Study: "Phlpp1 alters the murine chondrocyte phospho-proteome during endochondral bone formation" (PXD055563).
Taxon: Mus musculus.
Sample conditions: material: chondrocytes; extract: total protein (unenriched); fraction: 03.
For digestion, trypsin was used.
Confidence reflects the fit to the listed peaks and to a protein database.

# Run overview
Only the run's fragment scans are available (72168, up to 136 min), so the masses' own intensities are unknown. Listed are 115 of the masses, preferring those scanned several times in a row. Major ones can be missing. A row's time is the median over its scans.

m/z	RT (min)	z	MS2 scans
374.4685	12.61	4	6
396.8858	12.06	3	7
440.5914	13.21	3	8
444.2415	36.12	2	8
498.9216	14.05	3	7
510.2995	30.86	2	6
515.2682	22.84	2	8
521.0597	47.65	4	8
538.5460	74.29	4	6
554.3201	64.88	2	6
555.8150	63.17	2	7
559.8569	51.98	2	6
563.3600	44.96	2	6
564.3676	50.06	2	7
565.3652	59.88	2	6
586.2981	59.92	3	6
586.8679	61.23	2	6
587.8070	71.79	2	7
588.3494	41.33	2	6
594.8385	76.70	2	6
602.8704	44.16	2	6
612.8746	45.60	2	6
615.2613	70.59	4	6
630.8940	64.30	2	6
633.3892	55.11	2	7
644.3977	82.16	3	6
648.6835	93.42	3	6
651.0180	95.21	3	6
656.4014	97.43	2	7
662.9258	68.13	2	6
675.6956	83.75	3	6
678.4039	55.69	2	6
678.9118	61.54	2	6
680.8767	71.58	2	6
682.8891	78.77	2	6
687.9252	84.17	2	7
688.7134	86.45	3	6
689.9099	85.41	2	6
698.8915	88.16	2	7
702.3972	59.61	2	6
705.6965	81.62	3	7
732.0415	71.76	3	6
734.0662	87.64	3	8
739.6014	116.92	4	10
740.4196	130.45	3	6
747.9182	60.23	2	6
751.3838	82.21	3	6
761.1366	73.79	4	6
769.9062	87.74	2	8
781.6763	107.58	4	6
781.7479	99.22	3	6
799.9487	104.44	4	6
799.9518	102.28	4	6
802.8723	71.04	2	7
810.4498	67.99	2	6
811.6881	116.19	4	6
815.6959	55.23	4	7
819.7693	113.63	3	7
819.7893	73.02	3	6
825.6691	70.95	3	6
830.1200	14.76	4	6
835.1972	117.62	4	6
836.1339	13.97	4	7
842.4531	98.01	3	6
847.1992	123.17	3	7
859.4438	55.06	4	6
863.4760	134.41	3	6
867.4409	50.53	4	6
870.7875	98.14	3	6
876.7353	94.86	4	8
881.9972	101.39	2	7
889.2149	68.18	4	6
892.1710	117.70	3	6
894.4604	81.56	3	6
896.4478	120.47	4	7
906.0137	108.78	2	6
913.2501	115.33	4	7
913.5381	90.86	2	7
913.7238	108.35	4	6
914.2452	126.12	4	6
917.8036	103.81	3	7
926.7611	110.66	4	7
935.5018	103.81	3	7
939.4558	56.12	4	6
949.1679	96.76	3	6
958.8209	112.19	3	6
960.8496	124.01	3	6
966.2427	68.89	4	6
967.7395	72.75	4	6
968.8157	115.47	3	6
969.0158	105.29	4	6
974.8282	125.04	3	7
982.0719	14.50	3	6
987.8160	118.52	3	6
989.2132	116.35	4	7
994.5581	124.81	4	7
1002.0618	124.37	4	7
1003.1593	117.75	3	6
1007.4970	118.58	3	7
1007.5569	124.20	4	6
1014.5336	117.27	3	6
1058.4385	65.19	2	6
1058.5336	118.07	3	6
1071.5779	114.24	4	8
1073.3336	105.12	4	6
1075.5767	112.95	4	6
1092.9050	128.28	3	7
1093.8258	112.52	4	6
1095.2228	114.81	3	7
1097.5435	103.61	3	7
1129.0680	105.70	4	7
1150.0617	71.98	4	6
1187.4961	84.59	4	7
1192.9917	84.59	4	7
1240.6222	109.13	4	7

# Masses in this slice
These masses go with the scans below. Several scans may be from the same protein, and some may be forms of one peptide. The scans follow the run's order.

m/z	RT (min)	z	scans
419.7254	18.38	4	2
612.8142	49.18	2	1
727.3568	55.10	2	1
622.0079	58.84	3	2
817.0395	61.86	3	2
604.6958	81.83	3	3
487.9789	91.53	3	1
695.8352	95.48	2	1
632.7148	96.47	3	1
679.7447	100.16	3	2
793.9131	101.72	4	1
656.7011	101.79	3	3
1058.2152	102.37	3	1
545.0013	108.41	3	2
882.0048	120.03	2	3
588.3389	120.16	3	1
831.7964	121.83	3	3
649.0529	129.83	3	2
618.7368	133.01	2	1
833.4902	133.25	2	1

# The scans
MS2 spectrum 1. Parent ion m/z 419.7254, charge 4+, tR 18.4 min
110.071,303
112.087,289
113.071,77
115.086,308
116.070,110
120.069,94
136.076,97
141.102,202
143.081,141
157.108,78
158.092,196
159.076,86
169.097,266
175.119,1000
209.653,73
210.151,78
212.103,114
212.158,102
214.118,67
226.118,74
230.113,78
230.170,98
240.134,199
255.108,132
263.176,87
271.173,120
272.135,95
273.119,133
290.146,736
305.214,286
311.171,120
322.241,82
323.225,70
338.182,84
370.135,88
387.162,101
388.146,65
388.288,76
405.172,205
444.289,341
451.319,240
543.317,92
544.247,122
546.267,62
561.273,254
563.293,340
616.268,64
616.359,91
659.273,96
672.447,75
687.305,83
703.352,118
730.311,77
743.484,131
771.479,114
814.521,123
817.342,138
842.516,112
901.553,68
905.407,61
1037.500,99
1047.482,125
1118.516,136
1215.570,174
Fragment assignments:
  175.119 y1 +R
  290.146 y2 +D
  405.172 y3 +D
  561.273 y4 +R
  905.407 y8
  1047.482 y10 +AA
  1118.516 y11 +A
  1215.570 y12 +P
  771.479 b5
  842.516 b6 +A
  157.108 y1-18
  158.092 y1-17
  272.135 y2-18
  273.119 y2-17
  387.162 y3-18
  388.146 y3-17
  544.247 y4-17
  659.273 y5-17
  730.311 y6-17
  817.342 y7-17
  271.173 b2-17^2
  743.484 a5
  814.521 a6
  115.086 internal AA-28
  141.102 internal PA-28
  143.081 internal AA
  159.076 internal AS
  169.097 internal PA
  212.103 internal AAS-18
  214.118 internal AAA
  230.113 internal AAS
  240.134 internal PAA
  311.171 internal PAAA
  112.087 imm. R-17
  305.214 cleaved tag
Hits:
* [TMTpro]-RPAAAASADRDDR (99%)

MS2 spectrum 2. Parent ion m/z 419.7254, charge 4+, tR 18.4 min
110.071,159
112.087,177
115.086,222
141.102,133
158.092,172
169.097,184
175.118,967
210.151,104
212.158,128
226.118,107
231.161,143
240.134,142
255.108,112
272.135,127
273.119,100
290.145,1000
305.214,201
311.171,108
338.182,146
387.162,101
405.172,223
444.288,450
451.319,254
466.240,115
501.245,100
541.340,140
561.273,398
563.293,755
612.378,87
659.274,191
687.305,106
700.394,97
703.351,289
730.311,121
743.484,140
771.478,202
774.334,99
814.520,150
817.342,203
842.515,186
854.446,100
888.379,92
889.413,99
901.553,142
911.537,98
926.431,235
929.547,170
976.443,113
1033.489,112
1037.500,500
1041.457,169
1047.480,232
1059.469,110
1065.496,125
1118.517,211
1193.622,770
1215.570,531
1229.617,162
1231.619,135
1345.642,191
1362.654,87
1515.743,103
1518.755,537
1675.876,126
Same precursor as scan 1 and at about the same time. The peaks in common include scan 1's b6, y1, y2, y3, y4, y10, y11 and y12.
Fragment assignments:
  175.118 y1 +R
  290.145 y2 +D
  405.172 y3 +D
  561.273 y4 +R
  976.443 y9
  1047.480 y10 +A
  1118.517 y11 +A
  1215.570 y12 +P
  231.161 b1^2 +[TMTpro]-R
  771.478 b5
  842.515 b6 +A
  929.547 b7 +S
  158.092 y1-17
  272.135 y2-18
  273.119 y2-17
  387.162 y3-18
  659.274 y5-17
  730.311 y6-17
  817.342 y7-17
  888.379 y8-17
  541.340 b2-17
  612.378 b3-17
  911.537 b7-18
  743.484 a5
  814.520 a6
  901.553 a7
  1675.876 precursor
  141.102 internal PA-28
  169.097 internal PA
  240.134 internal PAA
  311.171 internal PAAA
  112.087 imm. R-17
  305.214 cleaved tag
Hits:
* [TMTpro]-RPAAAASADRDDR (99%)

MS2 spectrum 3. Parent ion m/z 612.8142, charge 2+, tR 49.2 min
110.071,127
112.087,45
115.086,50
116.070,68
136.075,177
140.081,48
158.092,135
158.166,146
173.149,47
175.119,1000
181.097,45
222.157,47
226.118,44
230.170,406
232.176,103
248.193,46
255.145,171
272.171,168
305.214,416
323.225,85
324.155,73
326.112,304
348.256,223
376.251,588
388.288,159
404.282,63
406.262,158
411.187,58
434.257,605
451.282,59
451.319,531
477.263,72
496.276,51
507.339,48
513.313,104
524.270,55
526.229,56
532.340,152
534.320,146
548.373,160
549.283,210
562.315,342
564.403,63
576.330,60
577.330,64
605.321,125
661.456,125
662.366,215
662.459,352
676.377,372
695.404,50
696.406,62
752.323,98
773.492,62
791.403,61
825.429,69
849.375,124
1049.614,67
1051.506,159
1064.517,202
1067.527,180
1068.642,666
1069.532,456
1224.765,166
Fragment assignments:
  175.119 y1 +R
  326.112 y2 +C[Trioxidation]
  526.229 y4 +SL
  752.323 y6 +PE
  849.375 y7 +P
  376.251 b1 +[TMTpro]-A
  158.092 y1-17
  348.256 a1
  324.155 internal PPE
  411.187 internal PPES
  524.270 internal PPESL
  112.087 imm. R-17
  305.214 cleaved tag
Hits:
* [TMTpro]-APPESLC[Trioxidation]R (90%)

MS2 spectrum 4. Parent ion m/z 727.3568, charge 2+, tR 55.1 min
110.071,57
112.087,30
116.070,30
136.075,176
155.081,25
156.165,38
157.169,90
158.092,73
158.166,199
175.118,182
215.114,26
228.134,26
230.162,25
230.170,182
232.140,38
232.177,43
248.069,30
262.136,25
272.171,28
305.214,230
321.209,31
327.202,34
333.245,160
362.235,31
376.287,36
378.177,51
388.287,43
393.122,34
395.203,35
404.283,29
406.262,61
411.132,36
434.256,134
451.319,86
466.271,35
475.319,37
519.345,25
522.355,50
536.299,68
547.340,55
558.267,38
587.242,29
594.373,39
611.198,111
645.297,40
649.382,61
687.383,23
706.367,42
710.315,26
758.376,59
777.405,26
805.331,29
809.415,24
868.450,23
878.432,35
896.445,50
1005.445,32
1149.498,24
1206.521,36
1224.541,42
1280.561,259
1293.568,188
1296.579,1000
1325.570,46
Fragment assignments:
  175.118 y1 +R
  232.140 y2 +G
  395.203 y3 +Y
  558.267 y4 +Y
  645.297 y5 +S
  805.331 y6 +C[Carbamidomethyl]
  1005.445 y8 +SL
  362.235 b1 +[TMTpro]-G
  536.299 b3 +SS
  649.382 b4 +L
  809.415 b5 +C[Carbamidomethyl]
  896.445 b6 +S
  158.092 y1-17
  215.114 y2-17
  378.177 y3-17
  878.432 b6-18
  868.450 a6
  393.122 internal C[Carbamidomethyl]SY-18
  411.132 internal C[Carbamidomethyl]SY
  112.087 imm. R-17
  136.075 imm. Y
  305.214 cleaved tag
Hits:
* [TMTpro]-GSSLC[Carbamidomethyl]SYYGR (99%)

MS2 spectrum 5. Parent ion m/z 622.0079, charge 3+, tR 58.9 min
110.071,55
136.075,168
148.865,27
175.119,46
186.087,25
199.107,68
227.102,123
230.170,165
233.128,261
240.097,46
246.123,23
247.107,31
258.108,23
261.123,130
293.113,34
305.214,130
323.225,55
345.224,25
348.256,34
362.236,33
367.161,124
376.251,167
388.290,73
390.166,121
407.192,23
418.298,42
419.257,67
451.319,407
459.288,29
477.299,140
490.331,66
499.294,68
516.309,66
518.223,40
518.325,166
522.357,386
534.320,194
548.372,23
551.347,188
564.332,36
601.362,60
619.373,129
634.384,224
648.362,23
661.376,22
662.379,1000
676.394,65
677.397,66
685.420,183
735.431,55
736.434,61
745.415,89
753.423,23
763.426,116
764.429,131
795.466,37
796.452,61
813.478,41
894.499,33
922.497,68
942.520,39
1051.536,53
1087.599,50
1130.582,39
Fragment assignments:
  451.319 y1 +K[TMTpro]
  522.357 y2 +A
  685.420 y3 +Y
  813.478 y4 +Q
  942.520 y5 +E
  376.251 b1 +[TMTpro]-A
  477.299 b2 +T
  534.320 b3 +G
  662.379 b4 +Q
  922.497 b6 +PY
  1051.536 b7 +E
  795.466 y4-18
  796.452 y4-17
  459.288 b2-18
  516.309 b3-18
  348.256 a1
  634.384 a4
  894.499 a6
  186.087 internal GQ
  233.128 internal PY-28
  240.097 internal EQ-18
  258.108 internal EQ
  261.123 internal PY
  293.113 internal YE
  390.166 internal PYE
  518.223 internal QPYE
  136.075 imm. Y
  305.214 cleaved tag
Hits:
* [TMTpro]-ATGQPYEQYAK[TMTpro] (99%)

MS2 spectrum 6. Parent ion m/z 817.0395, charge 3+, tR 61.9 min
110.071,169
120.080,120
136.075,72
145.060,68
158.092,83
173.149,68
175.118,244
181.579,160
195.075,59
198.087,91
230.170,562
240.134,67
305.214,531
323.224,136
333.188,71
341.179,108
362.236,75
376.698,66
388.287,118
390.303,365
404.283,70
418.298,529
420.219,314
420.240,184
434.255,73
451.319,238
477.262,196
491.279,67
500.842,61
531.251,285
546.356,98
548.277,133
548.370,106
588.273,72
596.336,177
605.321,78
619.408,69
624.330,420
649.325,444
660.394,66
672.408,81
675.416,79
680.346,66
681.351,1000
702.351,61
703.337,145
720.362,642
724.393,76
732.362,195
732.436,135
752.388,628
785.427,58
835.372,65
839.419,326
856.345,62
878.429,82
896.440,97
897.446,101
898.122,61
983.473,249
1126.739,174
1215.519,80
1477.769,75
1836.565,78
Fragment assignments: none
Hits: unknown

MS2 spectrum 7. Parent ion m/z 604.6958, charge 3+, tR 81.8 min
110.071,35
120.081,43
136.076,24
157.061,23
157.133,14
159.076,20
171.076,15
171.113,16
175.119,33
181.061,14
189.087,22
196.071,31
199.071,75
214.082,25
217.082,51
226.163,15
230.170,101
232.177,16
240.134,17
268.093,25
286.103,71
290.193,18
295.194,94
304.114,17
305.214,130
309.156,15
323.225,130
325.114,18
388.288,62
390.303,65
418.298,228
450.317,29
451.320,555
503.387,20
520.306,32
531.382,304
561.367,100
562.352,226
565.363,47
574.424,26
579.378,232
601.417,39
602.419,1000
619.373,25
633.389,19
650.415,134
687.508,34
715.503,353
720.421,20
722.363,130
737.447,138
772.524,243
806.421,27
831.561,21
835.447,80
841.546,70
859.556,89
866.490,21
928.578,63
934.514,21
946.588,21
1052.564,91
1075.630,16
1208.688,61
Fragment assignments:
  451.320 y1 +K[TMTpro]
  226.163 y1^2
  579.378 y2 +Q
  290.193 y2^2
  650.415 y3 +A
  737.447 y4 +S
  866.490 y5 +E
  418.298 b1 +[TMTpro]-L
  531.382 b2 +I
  602.419 b3 +A
  715.503 b4 +I
  772.524 b5 +G
  859.556 b6 +S
  946.588 b7 +S
  1075.630 b8 +E
  561.367 y2-18
  562.352 y2-17
  633.389 y3-17
  720.421 y4-17
  841.546 b6-18
  928.578 b7-18
  390.303 a1
  503.387 a2
  574.424 a3
  687.508 a4
  831.561 a6
  159.076 internal SA
  171.113 internal IG
  189.087 internal SE-28
  199.071 internal SE-18
  217.082 internal SE
  286.103 internal SSE-18
  304.114 internal SSE
  305.214 cleaved tag
Hits:
* [TMTpro]-LIAIGSSESAQK[TMTpro] (99%)

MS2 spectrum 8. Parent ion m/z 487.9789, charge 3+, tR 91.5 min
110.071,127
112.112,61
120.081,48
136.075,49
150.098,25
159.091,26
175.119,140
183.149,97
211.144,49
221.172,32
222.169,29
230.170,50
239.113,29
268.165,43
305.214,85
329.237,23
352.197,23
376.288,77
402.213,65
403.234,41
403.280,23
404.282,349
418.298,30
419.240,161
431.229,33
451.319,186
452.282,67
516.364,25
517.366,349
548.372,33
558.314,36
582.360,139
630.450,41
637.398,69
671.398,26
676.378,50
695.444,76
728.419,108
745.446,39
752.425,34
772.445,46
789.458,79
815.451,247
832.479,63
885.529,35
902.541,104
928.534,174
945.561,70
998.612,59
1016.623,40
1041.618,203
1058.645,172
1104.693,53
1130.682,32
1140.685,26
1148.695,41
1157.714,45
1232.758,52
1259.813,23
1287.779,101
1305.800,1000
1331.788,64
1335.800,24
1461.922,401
Fragment assignments:
  175.119 y1 +R
  419.240 y3 +PF
  745.446 y6 +GLR
  832.479 y7 +S
  945.561 y8 +L
  1058.645 y9 +I
  404.282 b1 +[TMTpro]-V
  517.366 b2 +I
  630.450 b3 +L
  402.213 y3-17
  558.314 y4-17
  671.398 y5-17
  728.419 y6-17
  815.451 y7-17
  928.534 y8-17
  1041.618 y9-17
  376.288 a1
  1461.922 precursor
  120.081 imm. F
  305.214 cleaved tag
Hits:
* [TMTpro]-VILSGLRPFR (99%)

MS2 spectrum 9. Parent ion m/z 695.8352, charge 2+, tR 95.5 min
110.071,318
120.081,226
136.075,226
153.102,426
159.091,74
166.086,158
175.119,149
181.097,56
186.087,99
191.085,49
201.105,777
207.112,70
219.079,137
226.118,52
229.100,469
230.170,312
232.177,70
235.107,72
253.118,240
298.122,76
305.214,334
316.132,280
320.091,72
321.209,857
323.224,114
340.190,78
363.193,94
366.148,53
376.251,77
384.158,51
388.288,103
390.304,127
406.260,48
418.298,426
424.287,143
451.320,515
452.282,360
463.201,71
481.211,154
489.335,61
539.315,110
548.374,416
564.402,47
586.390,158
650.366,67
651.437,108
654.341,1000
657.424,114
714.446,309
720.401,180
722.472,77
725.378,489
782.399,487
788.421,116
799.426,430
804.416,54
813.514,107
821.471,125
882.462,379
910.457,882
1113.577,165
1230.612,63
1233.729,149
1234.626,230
Fragment assignments:
  166.086 y1 +F
  253.118 y2 +S
  384.158 y3 +M
  481.211 y4 +P
  452.282 b1 +[TMTpro]-F
  539.315 b2 +S
  654.341 b3 +D
  725.378 b4 +A
  782.399 b5 +G
  910.457 b6 +Q
  235.107 y2-18
  366.148 y3-18
  463.201 y4-18
  424.287 a1
  882.462 a6
  298.122 internal PMS-18
  316.132 internal PMS
  120.081 imm. F
  305.214 cleaved tag
Hits:
* [TMTpro]-FSDAGQPMSF (99%)

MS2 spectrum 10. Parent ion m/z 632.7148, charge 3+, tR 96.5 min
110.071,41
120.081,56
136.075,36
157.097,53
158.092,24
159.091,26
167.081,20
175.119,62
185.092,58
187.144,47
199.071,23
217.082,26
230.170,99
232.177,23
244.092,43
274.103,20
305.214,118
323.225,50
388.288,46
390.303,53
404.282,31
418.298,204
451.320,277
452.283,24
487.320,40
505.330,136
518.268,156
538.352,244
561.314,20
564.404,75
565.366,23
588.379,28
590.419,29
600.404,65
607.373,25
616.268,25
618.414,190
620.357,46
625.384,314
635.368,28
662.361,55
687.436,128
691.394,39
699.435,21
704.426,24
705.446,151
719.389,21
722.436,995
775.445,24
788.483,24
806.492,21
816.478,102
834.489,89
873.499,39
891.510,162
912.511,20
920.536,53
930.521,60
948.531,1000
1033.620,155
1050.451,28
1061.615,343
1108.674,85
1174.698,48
Fragment assignments:
  451.320 y1 +K[TMTpro]
  538.352 y2 +S
  625.384 y3 +S
  722.436 y4 +P
  418.298 b1 +[TMTpro]-L
  505.330 b2 +S
  618.414 b3 +L
  705.446 b4 +S
  834.489 b5 +E
  891.510 b6 +G
  948.531 b7 +G
  1061.615 b8 +L
  1174.698 b9 +I
  607.373 y3-18
  704.426 y4-18
  487.320 b2-18
  600.404 b3-18
  687.436 b4-18
  816.478 b5-18
  873.499 b6-18
  930.521 b7-18
  390.303 a1
  590.419 a3
  806.492 a5
  920.536 a7
  1033.620 a8
  157.097 internal PS-28
  167.081 internal PS-18
  185.092 internal PS
  199.071 internal SE-18
  217.082 internal SE
  244.092 internal EGG
  274.103 internal SEG
  305.214 cleaved tag
Hits:
* [TMTpro]-LSLSEGGLIPSSK[TMTpro] (99%)

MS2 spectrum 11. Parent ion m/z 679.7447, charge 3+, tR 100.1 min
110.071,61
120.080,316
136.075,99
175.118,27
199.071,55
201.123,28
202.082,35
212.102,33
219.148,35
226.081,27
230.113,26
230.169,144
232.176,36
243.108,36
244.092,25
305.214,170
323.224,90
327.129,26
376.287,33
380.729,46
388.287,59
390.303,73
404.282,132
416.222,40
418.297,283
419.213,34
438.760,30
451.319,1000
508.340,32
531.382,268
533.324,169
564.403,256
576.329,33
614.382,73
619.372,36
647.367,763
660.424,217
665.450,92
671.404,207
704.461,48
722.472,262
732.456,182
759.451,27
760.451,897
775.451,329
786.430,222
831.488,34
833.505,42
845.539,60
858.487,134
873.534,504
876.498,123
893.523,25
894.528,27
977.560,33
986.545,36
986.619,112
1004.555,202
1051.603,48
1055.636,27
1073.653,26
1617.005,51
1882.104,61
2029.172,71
Fragment assignments:
  451.319 y1 +K[TMTpro]
  564.403 y2 +I
  665.450 y3 +T
  722.472 y4 +G
  1051.603 y7 +SNQ
  404.282 b1 +[TMTpro]-V
  533.324 b2 +E
  647.367 b3 +N
  760.451 b4 +L
  873.534 b5 +L
  986.619 b6 +L
  1073.653 b7 +S
  704.461 y4-18
  833.505 y5-17
  1055.636 b7-18
  376.287 a1
  619.372 a3
  732.456 a4
  845.539 a5
  201.123 internal LS
  202.082 internal SN
  226.081 internal EN-18
  243.108 internal NQ
  244.092 internal EN
  305.214 cleaved tag
Hits:
* [TMTpro]-VENLLLSNQGTIK[TMTpro] (99%)

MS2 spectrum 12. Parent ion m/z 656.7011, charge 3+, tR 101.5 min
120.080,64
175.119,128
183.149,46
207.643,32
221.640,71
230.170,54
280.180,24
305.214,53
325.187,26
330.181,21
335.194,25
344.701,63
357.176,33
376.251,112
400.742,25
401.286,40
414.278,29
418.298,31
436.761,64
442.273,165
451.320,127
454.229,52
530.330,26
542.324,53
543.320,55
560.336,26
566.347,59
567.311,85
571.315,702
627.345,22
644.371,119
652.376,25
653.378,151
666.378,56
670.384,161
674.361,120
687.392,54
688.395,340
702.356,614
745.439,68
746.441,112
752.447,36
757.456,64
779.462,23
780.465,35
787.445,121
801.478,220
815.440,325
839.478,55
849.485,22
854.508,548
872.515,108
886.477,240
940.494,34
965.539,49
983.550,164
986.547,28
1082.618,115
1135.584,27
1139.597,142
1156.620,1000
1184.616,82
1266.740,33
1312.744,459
Fragment assignments:
  175.119 y1 +R
  401.286 y3 +LL
  530.330 y4 +E
  644.371 y5 +N
  757.456 y6 +I
  854.508 y7 +P
  983.550 y8 +E
  1082.618 y9 +V
  1266.740 y11 +LA
  442.273 b1 +[TMTpro]-H
  221.640 b1^2
  571.315 b2 +E
  702.356 b3 +M
  815.440 b4 +L
  886.477 b5 +A
  627.345 y5-17
  965.539 y8-18
  414.278 a1
  543.320 a2
  674.361 a3
  787.445 a4
  325.187 internal PIN
  357.176 internal INE
  454.229 internal EPIN
  567.311 internal PINEL
  305.214 cleaved tag
Hits:
* [TMTpro]-HEMLAVEPINELLR (99%)

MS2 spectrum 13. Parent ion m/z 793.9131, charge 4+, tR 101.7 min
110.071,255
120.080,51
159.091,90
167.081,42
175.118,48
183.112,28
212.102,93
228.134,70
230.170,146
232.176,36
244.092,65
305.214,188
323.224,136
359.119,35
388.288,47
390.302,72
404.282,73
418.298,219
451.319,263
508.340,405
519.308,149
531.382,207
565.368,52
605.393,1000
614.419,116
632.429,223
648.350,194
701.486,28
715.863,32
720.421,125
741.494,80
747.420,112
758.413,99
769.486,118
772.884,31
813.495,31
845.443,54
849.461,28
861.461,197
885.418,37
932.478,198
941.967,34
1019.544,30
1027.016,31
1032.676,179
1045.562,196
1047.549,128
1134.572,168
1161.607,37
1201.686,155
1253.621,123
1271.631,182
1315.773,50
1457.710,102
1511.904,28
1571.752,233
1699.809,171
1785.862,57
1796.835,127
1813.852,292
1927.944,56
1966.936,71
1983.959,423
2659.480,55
Fragment assignments:
  451.319 y1 +K[TMTpro]
  508.340 y2 +G
  605.393 y3 +P
  720.421 y4 +D
  849.461 y5 +E
  404.282 b1 +[TMTpro]-V
  519.308 b2 +D
  648.350 b3 +E
  747.420 b4 +V
  861.461 b5 +N
  1047.549 b6 +W
  1134.572 b7 +S
  1271.631 b8 +H
  1457.710 b9 +W
  1571.752 b10 +N
  1699.809 b11 +Q
  1813.852 b12 +N
  1983.959 b14 +LG
  1253.621 b8-18
  1796.835 b12-17
  1966.936 b14-17
  1019.544 a6
  1785.862 a12
  228.134 internal NL
  244.092 internal NE
  359.119 internal NED
  110.071 imm. H
  159.091 imm. W
  305.214 cleaved tag
Hits:
* [TMTpro]-VDEVNWSHWNQNLGIINEDPGK[TMTpro] (99%)

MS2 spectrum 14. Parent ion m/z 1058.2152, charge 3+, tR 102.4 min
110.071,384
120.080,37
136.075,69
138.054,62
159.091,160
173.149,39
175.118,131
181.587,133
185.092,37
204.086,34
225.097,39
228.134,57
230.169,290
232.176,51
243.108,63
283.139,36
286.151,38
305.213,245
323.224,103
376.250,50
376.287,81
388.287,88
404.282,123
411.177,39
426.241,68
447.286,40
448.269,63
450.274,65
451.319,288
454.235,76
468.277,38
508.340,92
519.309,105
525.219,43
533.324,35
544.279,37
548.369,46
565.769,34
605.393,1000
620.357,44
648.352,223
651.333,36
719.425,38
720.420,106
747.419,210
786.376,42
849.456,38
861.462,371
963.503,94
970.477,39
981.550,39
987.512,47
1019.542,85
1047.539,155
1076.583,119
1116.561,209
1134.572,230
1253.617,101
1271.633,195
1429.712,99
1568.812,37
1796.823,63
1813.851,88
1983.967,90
Same neutral mass as scan 13, at another charge. Recurring here: scan 13's b8, b12, b14, y1, y2, y3, y4 and y5.
Fragment assignments:
  451.319 y1 +K[TMTpro]
  508.340 y2 +G
  605.393 y3 +P
  720.420 y4 +D
  849.456 y5 +E
  963.503 y6 +N
  1076.583 y7 +I
  404.282 b1 +[TMTpro]-V
  519.309 b2 +D
  648.352 b3 +E
  747.419 b4 +V
  861.462 b5 +N
  1047.539 b6 +W
  1134.572 b7 +S
  1271.633 b8 +H
  786.376 b10^2 +WN
  1813.851 b12 +QN
  1983.967 b14 +LG
  1116.561 b7-18
  1253.617 b8-18
  1796.823 b12-17
  376.287 a1
  620.357 a3
  719.425 a4
  1019.542 a6
  225.097 internal SH
  228.134 internal NL
  243.108 internal NQ
  411.177 internal WSH
  525.219 internal NWSH
  110.071 imm. H
  159.091 imm. W
  305.213 cleaved tag
Hits:
* [TMTpro]-VDEVNWSHWNQNLGIINEDPGK[TMTpro] (99%)

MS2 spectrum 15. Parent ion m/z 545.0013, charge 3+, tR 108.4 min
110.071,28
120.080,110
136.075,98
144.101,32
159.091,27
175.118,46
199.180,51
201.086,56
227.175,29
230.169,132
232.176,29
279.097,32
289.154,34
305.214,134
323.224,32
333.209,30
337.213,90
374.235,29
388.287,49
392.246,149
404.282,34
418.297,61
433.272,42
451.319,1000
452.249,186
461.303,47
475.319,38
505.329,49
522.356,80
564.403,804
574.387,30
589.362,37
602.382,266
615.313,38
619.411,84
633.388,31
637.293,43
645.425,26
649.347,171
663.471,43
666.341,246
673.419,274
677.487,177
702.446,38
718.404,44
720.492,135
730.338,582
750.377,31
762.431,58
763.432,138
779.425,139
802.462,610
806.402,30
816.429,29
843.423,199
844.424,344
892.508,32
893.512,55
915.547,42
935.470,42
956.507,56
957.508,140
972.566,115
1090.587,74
Fragment assignments:
  451.319 y1 +K[TMTpro]
  564.403 y2 +L
  677.487 y3 +L
  452.249 b1 +[TMTpro]-M[Oxidation]
  615.313 b2 +Y
  730.338 b3 +D
  843.423 b4 +L
  956.507 b5 +L
  666.341 b3-64
  779.425 b4-64
  892.508 b5-64
  136.075 imm. Y
  305.214 cleaved tag
Hits:
* [TMTpro]-M[Oxidation]YDLLLLK[TMTpro] (99%)

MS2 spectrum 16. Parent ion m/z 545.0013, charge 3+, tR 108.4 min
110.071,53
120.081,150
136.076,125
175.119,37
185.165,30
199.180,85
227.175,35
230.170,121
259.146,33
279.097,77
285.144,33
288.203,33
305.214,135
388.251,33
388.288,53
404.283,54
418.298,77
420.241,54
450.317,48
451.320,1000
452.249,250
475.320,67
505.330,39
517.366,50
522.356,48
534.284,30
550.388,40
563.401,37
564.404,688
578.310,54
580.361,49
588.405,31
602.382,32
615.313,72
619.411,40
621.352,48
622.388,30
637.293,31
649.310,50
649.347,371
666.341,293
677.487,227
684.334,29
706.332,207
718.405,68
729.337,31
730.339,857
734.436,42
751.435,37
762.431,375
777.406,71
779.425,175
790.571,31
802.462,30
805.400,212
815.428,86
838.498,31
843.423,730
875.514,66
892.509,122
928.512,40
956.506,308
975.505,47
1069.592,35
The same precursor as scan 15 and at about the same time. The peaks in common include that scan's b1, b2, b3, b4, b5, y1, y2 and y3.
Fragment assignments:
  451.320 y1 +K[TMTpro]
  564.404 y2 +L
  677.487 y3 +L
  790.571 y4 +L
  452.249 b1 +[TMTpro]-M[Oxidation]
  615.313 b2 +Y
  730.339 b3 +D
  843.423 b4 +L
  956.506 b5 +L
  1069.592 b6 +L
  666.341 b3-64
  779.425 b4-64
  892.509 b5-64
  815.428 a4
  928.512 a5
  199.180 internal LL-28
  227.175 internal LL
  279.097 internal YD
  136.076 imm. Y
  305.214 cleaved tag
Hits:
* [TMTpro]-M[Oxidation]YDLLLLK[TMTpro] (99%)

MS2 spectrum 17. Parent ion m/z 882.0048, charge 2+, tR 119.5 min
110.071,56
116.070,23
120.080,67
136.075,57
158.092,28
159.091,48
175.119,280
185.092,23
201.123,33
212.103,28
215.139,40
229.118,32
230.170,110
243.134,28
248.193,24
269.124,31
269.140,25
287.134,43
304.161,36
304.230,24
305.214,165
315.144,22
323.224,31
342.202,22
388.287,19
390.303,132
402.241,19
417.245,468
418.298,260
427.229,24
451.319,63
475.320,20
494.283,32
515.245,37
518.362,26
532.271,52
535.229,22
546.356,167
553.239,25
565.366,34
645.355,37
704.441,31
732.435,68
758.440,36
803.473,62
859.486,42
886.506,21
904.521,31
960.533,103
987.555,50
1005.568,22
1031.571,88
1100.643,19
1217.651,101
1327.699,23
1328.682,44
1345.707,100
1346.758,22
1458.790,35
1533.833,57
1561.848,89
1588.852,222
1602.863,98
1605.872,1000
Fragment assignments:
  175.119 y1 +R
  304.161 y2 +E
  417.245 y3 +I
  532.271 y4 +D
  645.355 y5 +L
  758.440 y6 +I
  859.486 y7 +T
  960.533 y8 +T
  1031.571 y9 +A
  1217.651 y10 +W
  1345.707 y11 +Q
  418.298 b1 +[TMTpro]-L
  546.356 b2 +Q
  732.435 b3 +W
  803.473 b4 +A
  904.521 b5 +T
  1005.568 b6 +T
  1346.758 b9 +ILD
  158.092 y1-17
  287.134 y2-17
  515.245 y4-17
  1327.699 y11-18
  1328.682 y11-17
  886.506 b5-18
  987.555 b6-18
  1100.643 b7-18
  390.303 a1
  518.362 a2
  704.441 a3
  201.123 internal LD-28
  215.139 internal TI
  229.118 internal LD
  243.134 internal IE
  315.144 internal QW
  342.202 internal ILD
  159.091 imm. W
  305.214 cleaved tag
Hits:
* [TMTpro]-LQWATTILDIER (99%)

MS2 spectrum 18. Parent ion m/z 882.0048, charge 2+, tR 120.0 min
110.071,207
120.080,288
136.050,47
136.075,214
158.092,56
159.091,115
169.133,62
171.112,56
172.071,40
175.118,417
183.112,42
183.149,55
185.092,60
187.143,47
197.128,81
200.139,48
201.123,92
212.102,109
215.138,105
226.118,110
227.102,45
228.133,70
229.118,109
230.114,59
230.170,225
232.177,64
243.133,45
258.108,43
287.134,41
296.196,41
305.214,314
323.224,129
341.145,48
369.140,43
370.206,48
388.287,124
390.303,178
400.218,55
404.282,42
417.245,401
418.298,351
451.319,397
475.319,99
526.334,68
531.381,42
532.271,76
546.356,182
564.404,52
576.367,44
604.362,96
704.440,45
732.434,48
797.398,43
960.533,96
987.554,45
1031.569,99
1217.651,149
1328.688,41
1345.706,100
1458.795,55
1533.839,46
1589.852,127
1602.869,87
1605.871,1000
Same precursor as scan 17. Recurring here: scan 17's b3, y1, y3, y4, y8, y9, y10 and y11.
Fragment assignments:
  175.118 y1 +R
  417.245 y3 +IE
  532.271 y4 +D
  960.533 y8
  1031.569 y9 +A
  1217.651 y10 +W
  1345.706 y11 +Q
  418.298 b1 +[TMTpro]-L
  546.356 b2 +Q
  732.434 b3 +W
  158.092 y1-17
  287.134 y2-17
  400.218 y3-17
  1328.688 y11-17
  987.554 b6-18
  390.303 a1
  704.440 a3
  159.091 imm. W
  305.214 cleaved tag
Hits:
* [TMTpro]-LQWATTILDIER (99%)

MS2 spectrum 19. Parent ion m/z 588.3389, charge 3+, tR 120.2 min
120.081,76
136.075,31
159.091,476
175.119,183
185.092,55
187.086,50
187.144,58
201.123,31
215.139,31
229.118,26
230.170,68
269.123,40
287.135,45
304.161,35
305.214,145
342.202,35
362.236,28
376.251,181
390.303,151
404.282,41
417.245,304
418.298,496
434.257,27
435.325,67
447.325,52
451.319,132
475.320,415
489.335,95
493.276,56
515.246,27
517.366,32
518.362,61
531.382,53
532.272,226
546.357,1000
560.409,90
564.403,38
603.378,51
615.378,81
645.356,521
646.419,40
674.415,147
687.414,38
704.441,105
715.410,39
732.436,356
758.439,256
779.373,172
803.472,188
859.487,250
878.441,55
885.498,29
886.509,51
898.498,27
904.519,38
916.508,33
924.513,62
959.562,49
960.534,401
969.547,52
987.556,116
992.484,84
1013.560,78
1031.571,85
The same neutral mass as scan 17, in a different charge state. The peaks in common include that scan's y2, y3, y4, y5, y6, y7, y8 and y9.
Fragment assignments:
  175.119 y1 +R
  304.161 y2 +E
  417.245 y3 +I
  532.272 y4 +D
  645.356 y5 +L
  758.439 y6 +I
  859.487 y7 +T
  960.534 y8 +T
  1031.571 y9 +A
  418.298 b1 +[TMTpro]-L
  546.357 b2 +Q
  732.436 b3 +W
  803.472 b4 +A
  904.519 b5 +T
  287.135 y2-17
  515.246 y4-17
  1013.560 y9-18
  715.410 b3-17
  886.509 b5-18
  987.556 b6-18
  390.303 a1
  518.362 a2
  704.441 a3
  187.144 internal TI-28
  201.123 internal LD-28
  215.139 internal TI
  229.118 internal LD
  342.202 internal ILD
  159.091 imm. W
  305.214 cleaved tag
Hits:
* [TMTpro]-LQWATTILDIER (99%)

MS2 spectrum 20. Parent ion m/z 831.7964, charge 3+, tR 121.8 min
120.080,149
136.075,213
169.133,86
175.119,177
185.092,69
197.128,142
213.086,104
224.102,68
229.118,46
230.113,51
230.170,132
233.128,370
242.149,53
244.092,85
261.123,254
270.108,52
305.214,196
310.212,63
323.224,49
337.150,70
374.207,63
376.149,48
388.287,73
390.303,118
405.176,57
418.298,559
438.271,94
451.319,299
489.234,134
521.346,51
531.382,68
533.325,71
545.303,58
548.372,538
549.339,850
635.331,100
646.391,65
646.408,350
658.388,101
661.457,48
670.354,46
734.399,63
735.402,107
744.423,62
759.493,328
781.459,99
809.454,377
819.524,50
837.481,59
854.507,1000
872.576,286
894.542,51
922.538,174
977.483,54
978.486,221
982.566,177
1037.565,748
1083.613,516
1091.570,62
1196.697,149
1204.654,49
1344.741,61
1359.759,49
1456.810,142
Fragment assignments:
  175.119 y1 +R
  545.303 y4 +QIE
  658.388 y5 +I
  854.507 y7 +PV
  982.566 y8 +Q
  1083.613 y9 +T
  1196.697 y10 +I
  1359.759 y11 +Y
  1456.810 y12 +P
  418.298 b1 +[TMTpro]-L
  549.339 b2 +M
  646.391 b3 +P
  809.454 b4 +Y
  922.538 b5 +L
  1037.565 b6 +D
  837.481 y7-17
  390.303 a1
  521.346 a2
  781.459 a4
  894.542 a5
  169.133 internal PV-28
  185.092 internal DP-28
  197.128 internal PV
  213.086 internal DP
  229.118 internal LD
  230.113 internal TQ
  233.128 internal PY-28
  242.149 internal IQ
  261.123 internal PY
  310.212 internal PVI
  374.207 internal PYL
  376.149 internal DPY
  438.271 internal QPVI
  489.234 internal PYLD
  136.075 imm. Y
  305.214 cleaved tag
Hits:
* [TMTpro]-LMPYLDPYITQPVIQIER (99%)

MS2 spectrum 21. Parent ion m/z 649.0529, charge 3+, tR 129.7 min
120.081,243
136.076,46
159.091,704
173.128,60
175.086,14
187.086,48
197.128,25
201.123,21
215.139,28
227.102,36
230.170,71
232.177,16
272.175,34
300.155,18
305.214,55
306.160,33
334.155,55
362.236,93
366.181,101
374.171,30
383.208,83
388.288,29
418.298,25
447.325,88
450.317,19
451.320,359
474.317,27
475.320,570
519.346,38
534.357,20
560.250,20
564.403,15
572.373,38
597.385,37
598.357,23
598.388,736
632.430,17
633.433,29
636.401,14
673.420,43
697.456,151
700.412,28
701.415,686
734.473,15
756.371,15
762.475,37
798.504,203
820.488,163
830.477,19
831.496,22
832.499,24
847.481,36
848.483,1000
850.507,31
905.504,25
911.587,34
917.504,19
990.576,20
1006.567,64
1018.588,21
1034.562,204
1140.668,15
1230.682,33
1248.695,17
Fragment assignments:
  451.320 y1 +K[TMTpro]
  598.388 y2 +F
  697.456 y3 +V
  798.504 y4 +T
  911.587 y5 +L
  362.236 b1 +[TMTpro]-G
  475.320 b2 +I
  572.373 b3 +P
  701.415 b4 +E
  848.483 b5 +F
  1034.562 b6 +W
  1248.695 b8 +LT
  830.477 b5-18
  1230.682 b8-18
  447.325 a2
  673.420 a4
  820.488 a5
  1006.567 a6
  173.128 internal TV-28
  197.128 internal LT-18
  201.123 internal TV
  215.139 internal LT
  227.102 internal PE
  306.160 internal FW-28
  334.155 internal FW
  374.171 internal PEF
  560.250 internal PEFW
  120.081 imm. F
  159.091 imm. W
  305.214 cleaved tag
Hits:
* [TMTpro]-GIPEFWLTVFK[TMTpro] (99%)

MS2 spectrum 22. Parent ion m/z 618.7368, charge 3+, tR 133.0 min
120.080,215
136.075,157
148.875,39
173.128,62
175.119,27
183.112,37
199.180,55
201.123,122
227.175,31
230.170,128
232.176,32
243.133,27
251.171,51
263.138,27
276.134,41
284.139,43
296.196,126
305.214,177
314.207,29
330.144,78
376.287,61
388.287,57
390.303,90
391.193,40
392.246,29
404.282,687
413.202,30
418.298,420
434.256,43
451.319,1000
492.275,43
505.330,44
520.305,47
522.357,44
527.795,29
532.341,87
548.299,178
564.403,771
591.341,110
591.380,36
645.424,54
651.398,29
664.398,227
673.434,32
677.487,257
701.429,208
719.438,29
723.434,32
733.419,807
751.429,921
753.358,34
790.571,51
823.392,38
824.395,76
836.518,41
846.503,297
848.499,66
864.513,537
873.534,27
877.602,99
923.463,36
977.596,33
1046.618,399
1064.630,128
Fragment assignments:
  451.319 y1 +K[TMTpro]
  564.403 y2 +L
  677.487 y3 +L
  790.571 y4 +L
  877.602 y5 +S
  404.282 b1 +[TMTpro]-V
  664.398 b3 +PY
  751.429 b4 +S
  864.513 b5 +I
  977.596 b6 +I
  1064.630 b7 +S
  733.419 b4-18
  846.503 b5-18
  1046.618 b7-18
  376.287 a1
  723.434 a4
  836.518 a5
  173.128 internal SI-28
  183.112 internal SI-18
  199.180 internal II-28
  201.123 internal SI
  227.175 internal II
  296.196 internal SII-18
  314.207 internal SII
  136.075 imm. Y
  305.214 cleaved tag
Hits:
* [TMTpro]-VPYSIISLLLK[TMTpro] (99%)

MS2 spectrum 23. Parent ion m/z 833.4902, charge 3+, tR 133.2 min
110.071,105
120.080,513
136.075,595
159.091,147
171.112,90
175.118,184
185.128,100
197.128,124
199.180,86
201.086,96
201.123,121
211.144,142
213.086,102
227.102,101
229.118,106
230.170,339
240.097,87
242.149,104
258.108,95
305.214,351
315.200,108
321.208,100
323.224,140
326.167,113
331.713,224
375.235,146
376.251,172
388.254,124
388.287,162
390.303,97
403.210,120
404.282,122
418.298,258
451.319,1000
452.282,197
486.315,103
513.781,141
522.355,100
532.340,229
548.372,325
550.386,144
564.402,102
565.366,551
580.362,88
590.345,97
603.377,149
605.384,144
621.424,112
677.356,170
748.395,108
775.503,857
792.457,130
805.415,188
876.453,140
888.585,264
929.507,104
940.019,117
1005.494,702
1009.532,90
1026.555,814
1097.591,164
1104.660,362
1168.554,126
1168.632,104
Fragment assignments:
  175.118 y1 +R
  375.235 y3 +IS
  929.507 y9
  1026.555 y10 +P
  513.781 y10^2
  1097.591 y11 +A
  1168.632 y12 +A
  452.282 b1 +[TMTpro]-F
  565.366 b2 +L
  775.503 b4 +PL
  888.585 b5 +I
  1104.660 b7 +TD
  1009.532 y10-17
  120.080 imm. F
  305.214 cleaved tag
Hits:
* [TMTpro]-FLPLITDILAAPPSVGVDISR (99%)

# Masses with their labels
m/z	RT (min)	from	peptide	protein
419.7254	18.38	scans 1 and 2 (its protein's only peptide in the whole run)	[TMTpro]-RPAAAASADRDDR	Bcr (rests on one peptide)
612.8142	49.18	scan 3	[TMTpro]-APPESLC[Trioxidation]R	Ddah1
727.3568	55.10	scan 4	[TMTpro]-GSSLC[Carbamidomethyl]SYYGR	Chsy3
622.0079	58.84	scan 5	[TMTpro]-ATGQPYEQYAK[TMTpro]	Gak (or a close relative)
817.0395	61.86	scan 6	no label	-
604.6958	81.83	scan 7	[TMTpro]-LIAIGSSESAQK[TMTpro]	Ddah1
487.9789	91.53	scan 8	[TMTpro]-VILSGLRPFR	Chsy3
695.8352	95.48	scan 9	[TMTpro]-FSDAGQPMSF	Nap1l1
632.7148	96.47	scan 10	[TMTpro]-LSLSEGGLIPSSK[TMTpro]	Chmp7
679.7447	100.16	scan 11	[TMTpro]-VENLLLSNQGTIK[TMTpro]	Gak
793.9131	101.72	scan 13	[TMTpro]-VDEVNWSHWNQNLGIINEDPGK[TMTpro]	Trpv4
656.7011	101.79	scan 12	[TMTpro]-HEMLAVEPINELLR	Trpv4
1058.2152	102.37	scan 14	[TMTpro]-VDEVNWSHWNQNLGIINEDPGK[TMTpro]	Trpv4
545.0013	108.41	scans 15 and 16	[TMTpro]-M[Oxidation]YDLLLLK[TMTpro]	Trpv4
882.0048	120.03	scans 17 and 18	[TMTpro]-LQWATTILDIER	Trpv4
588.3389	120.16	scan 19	[TMTpro]-LQWATTILDIER	Trpv4
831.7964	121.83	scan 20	[TMTpro]-LMPYLDPYITQPVIQIER	Pik3r4
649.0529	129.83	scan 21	[TMTpro]-GIPEFWLTVFK[TMTpro]	Nap1l1
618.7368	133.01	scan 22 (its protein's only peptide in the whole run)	[TMTpro]-VPYSIISLLLK[TMTpro]	Ptpn9 (rests on one peptide)
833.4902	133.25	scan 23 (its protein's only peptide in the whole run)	[TMTpro]-FLPLITDILAAPPSVGVDISR	Katnb1 (rests on one peptide)

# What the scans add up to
- Scans 3 and 7: 2 peptides of N(G),N(G)-dimethylarginine dimethylaminohydrolase 1 (Ddah1, Q9CWS0). These scans cover residues 20-27 and 185-196 of its 285 residues.
- Scans 4 and 8: 2 peptides of Chondroitin sulfate synthase 3 (Chsy3, Q5DTK1). These scans cover residues 41-50 and 816-825 of its 884 residues.
- Scans 5 and 11: 2 peptides of Cyclin-G-associated kinase (Gak, Q99KY4). These scans cover residues 176-188 and 1273-1283 of its 1305 residues. 1 of the peptides could also come from a close relative.
- Scans 9 and 21: 2 peptides of Nucleosome assembly protein 1-like 1 (Nap1l1, P28656). These scans cover residues 166-176 and 203-212 of its 391 residues.
- Scans 12, 13, 14, 15, 16, 17, 18 and 19: 4 peptides of Transient receptor potential cation channel subfamily V member 4 (Trpv4, Q9EPK8). These scans cover residues 345-352, 447-460, 735-746 and 780-801 of its 871 residues.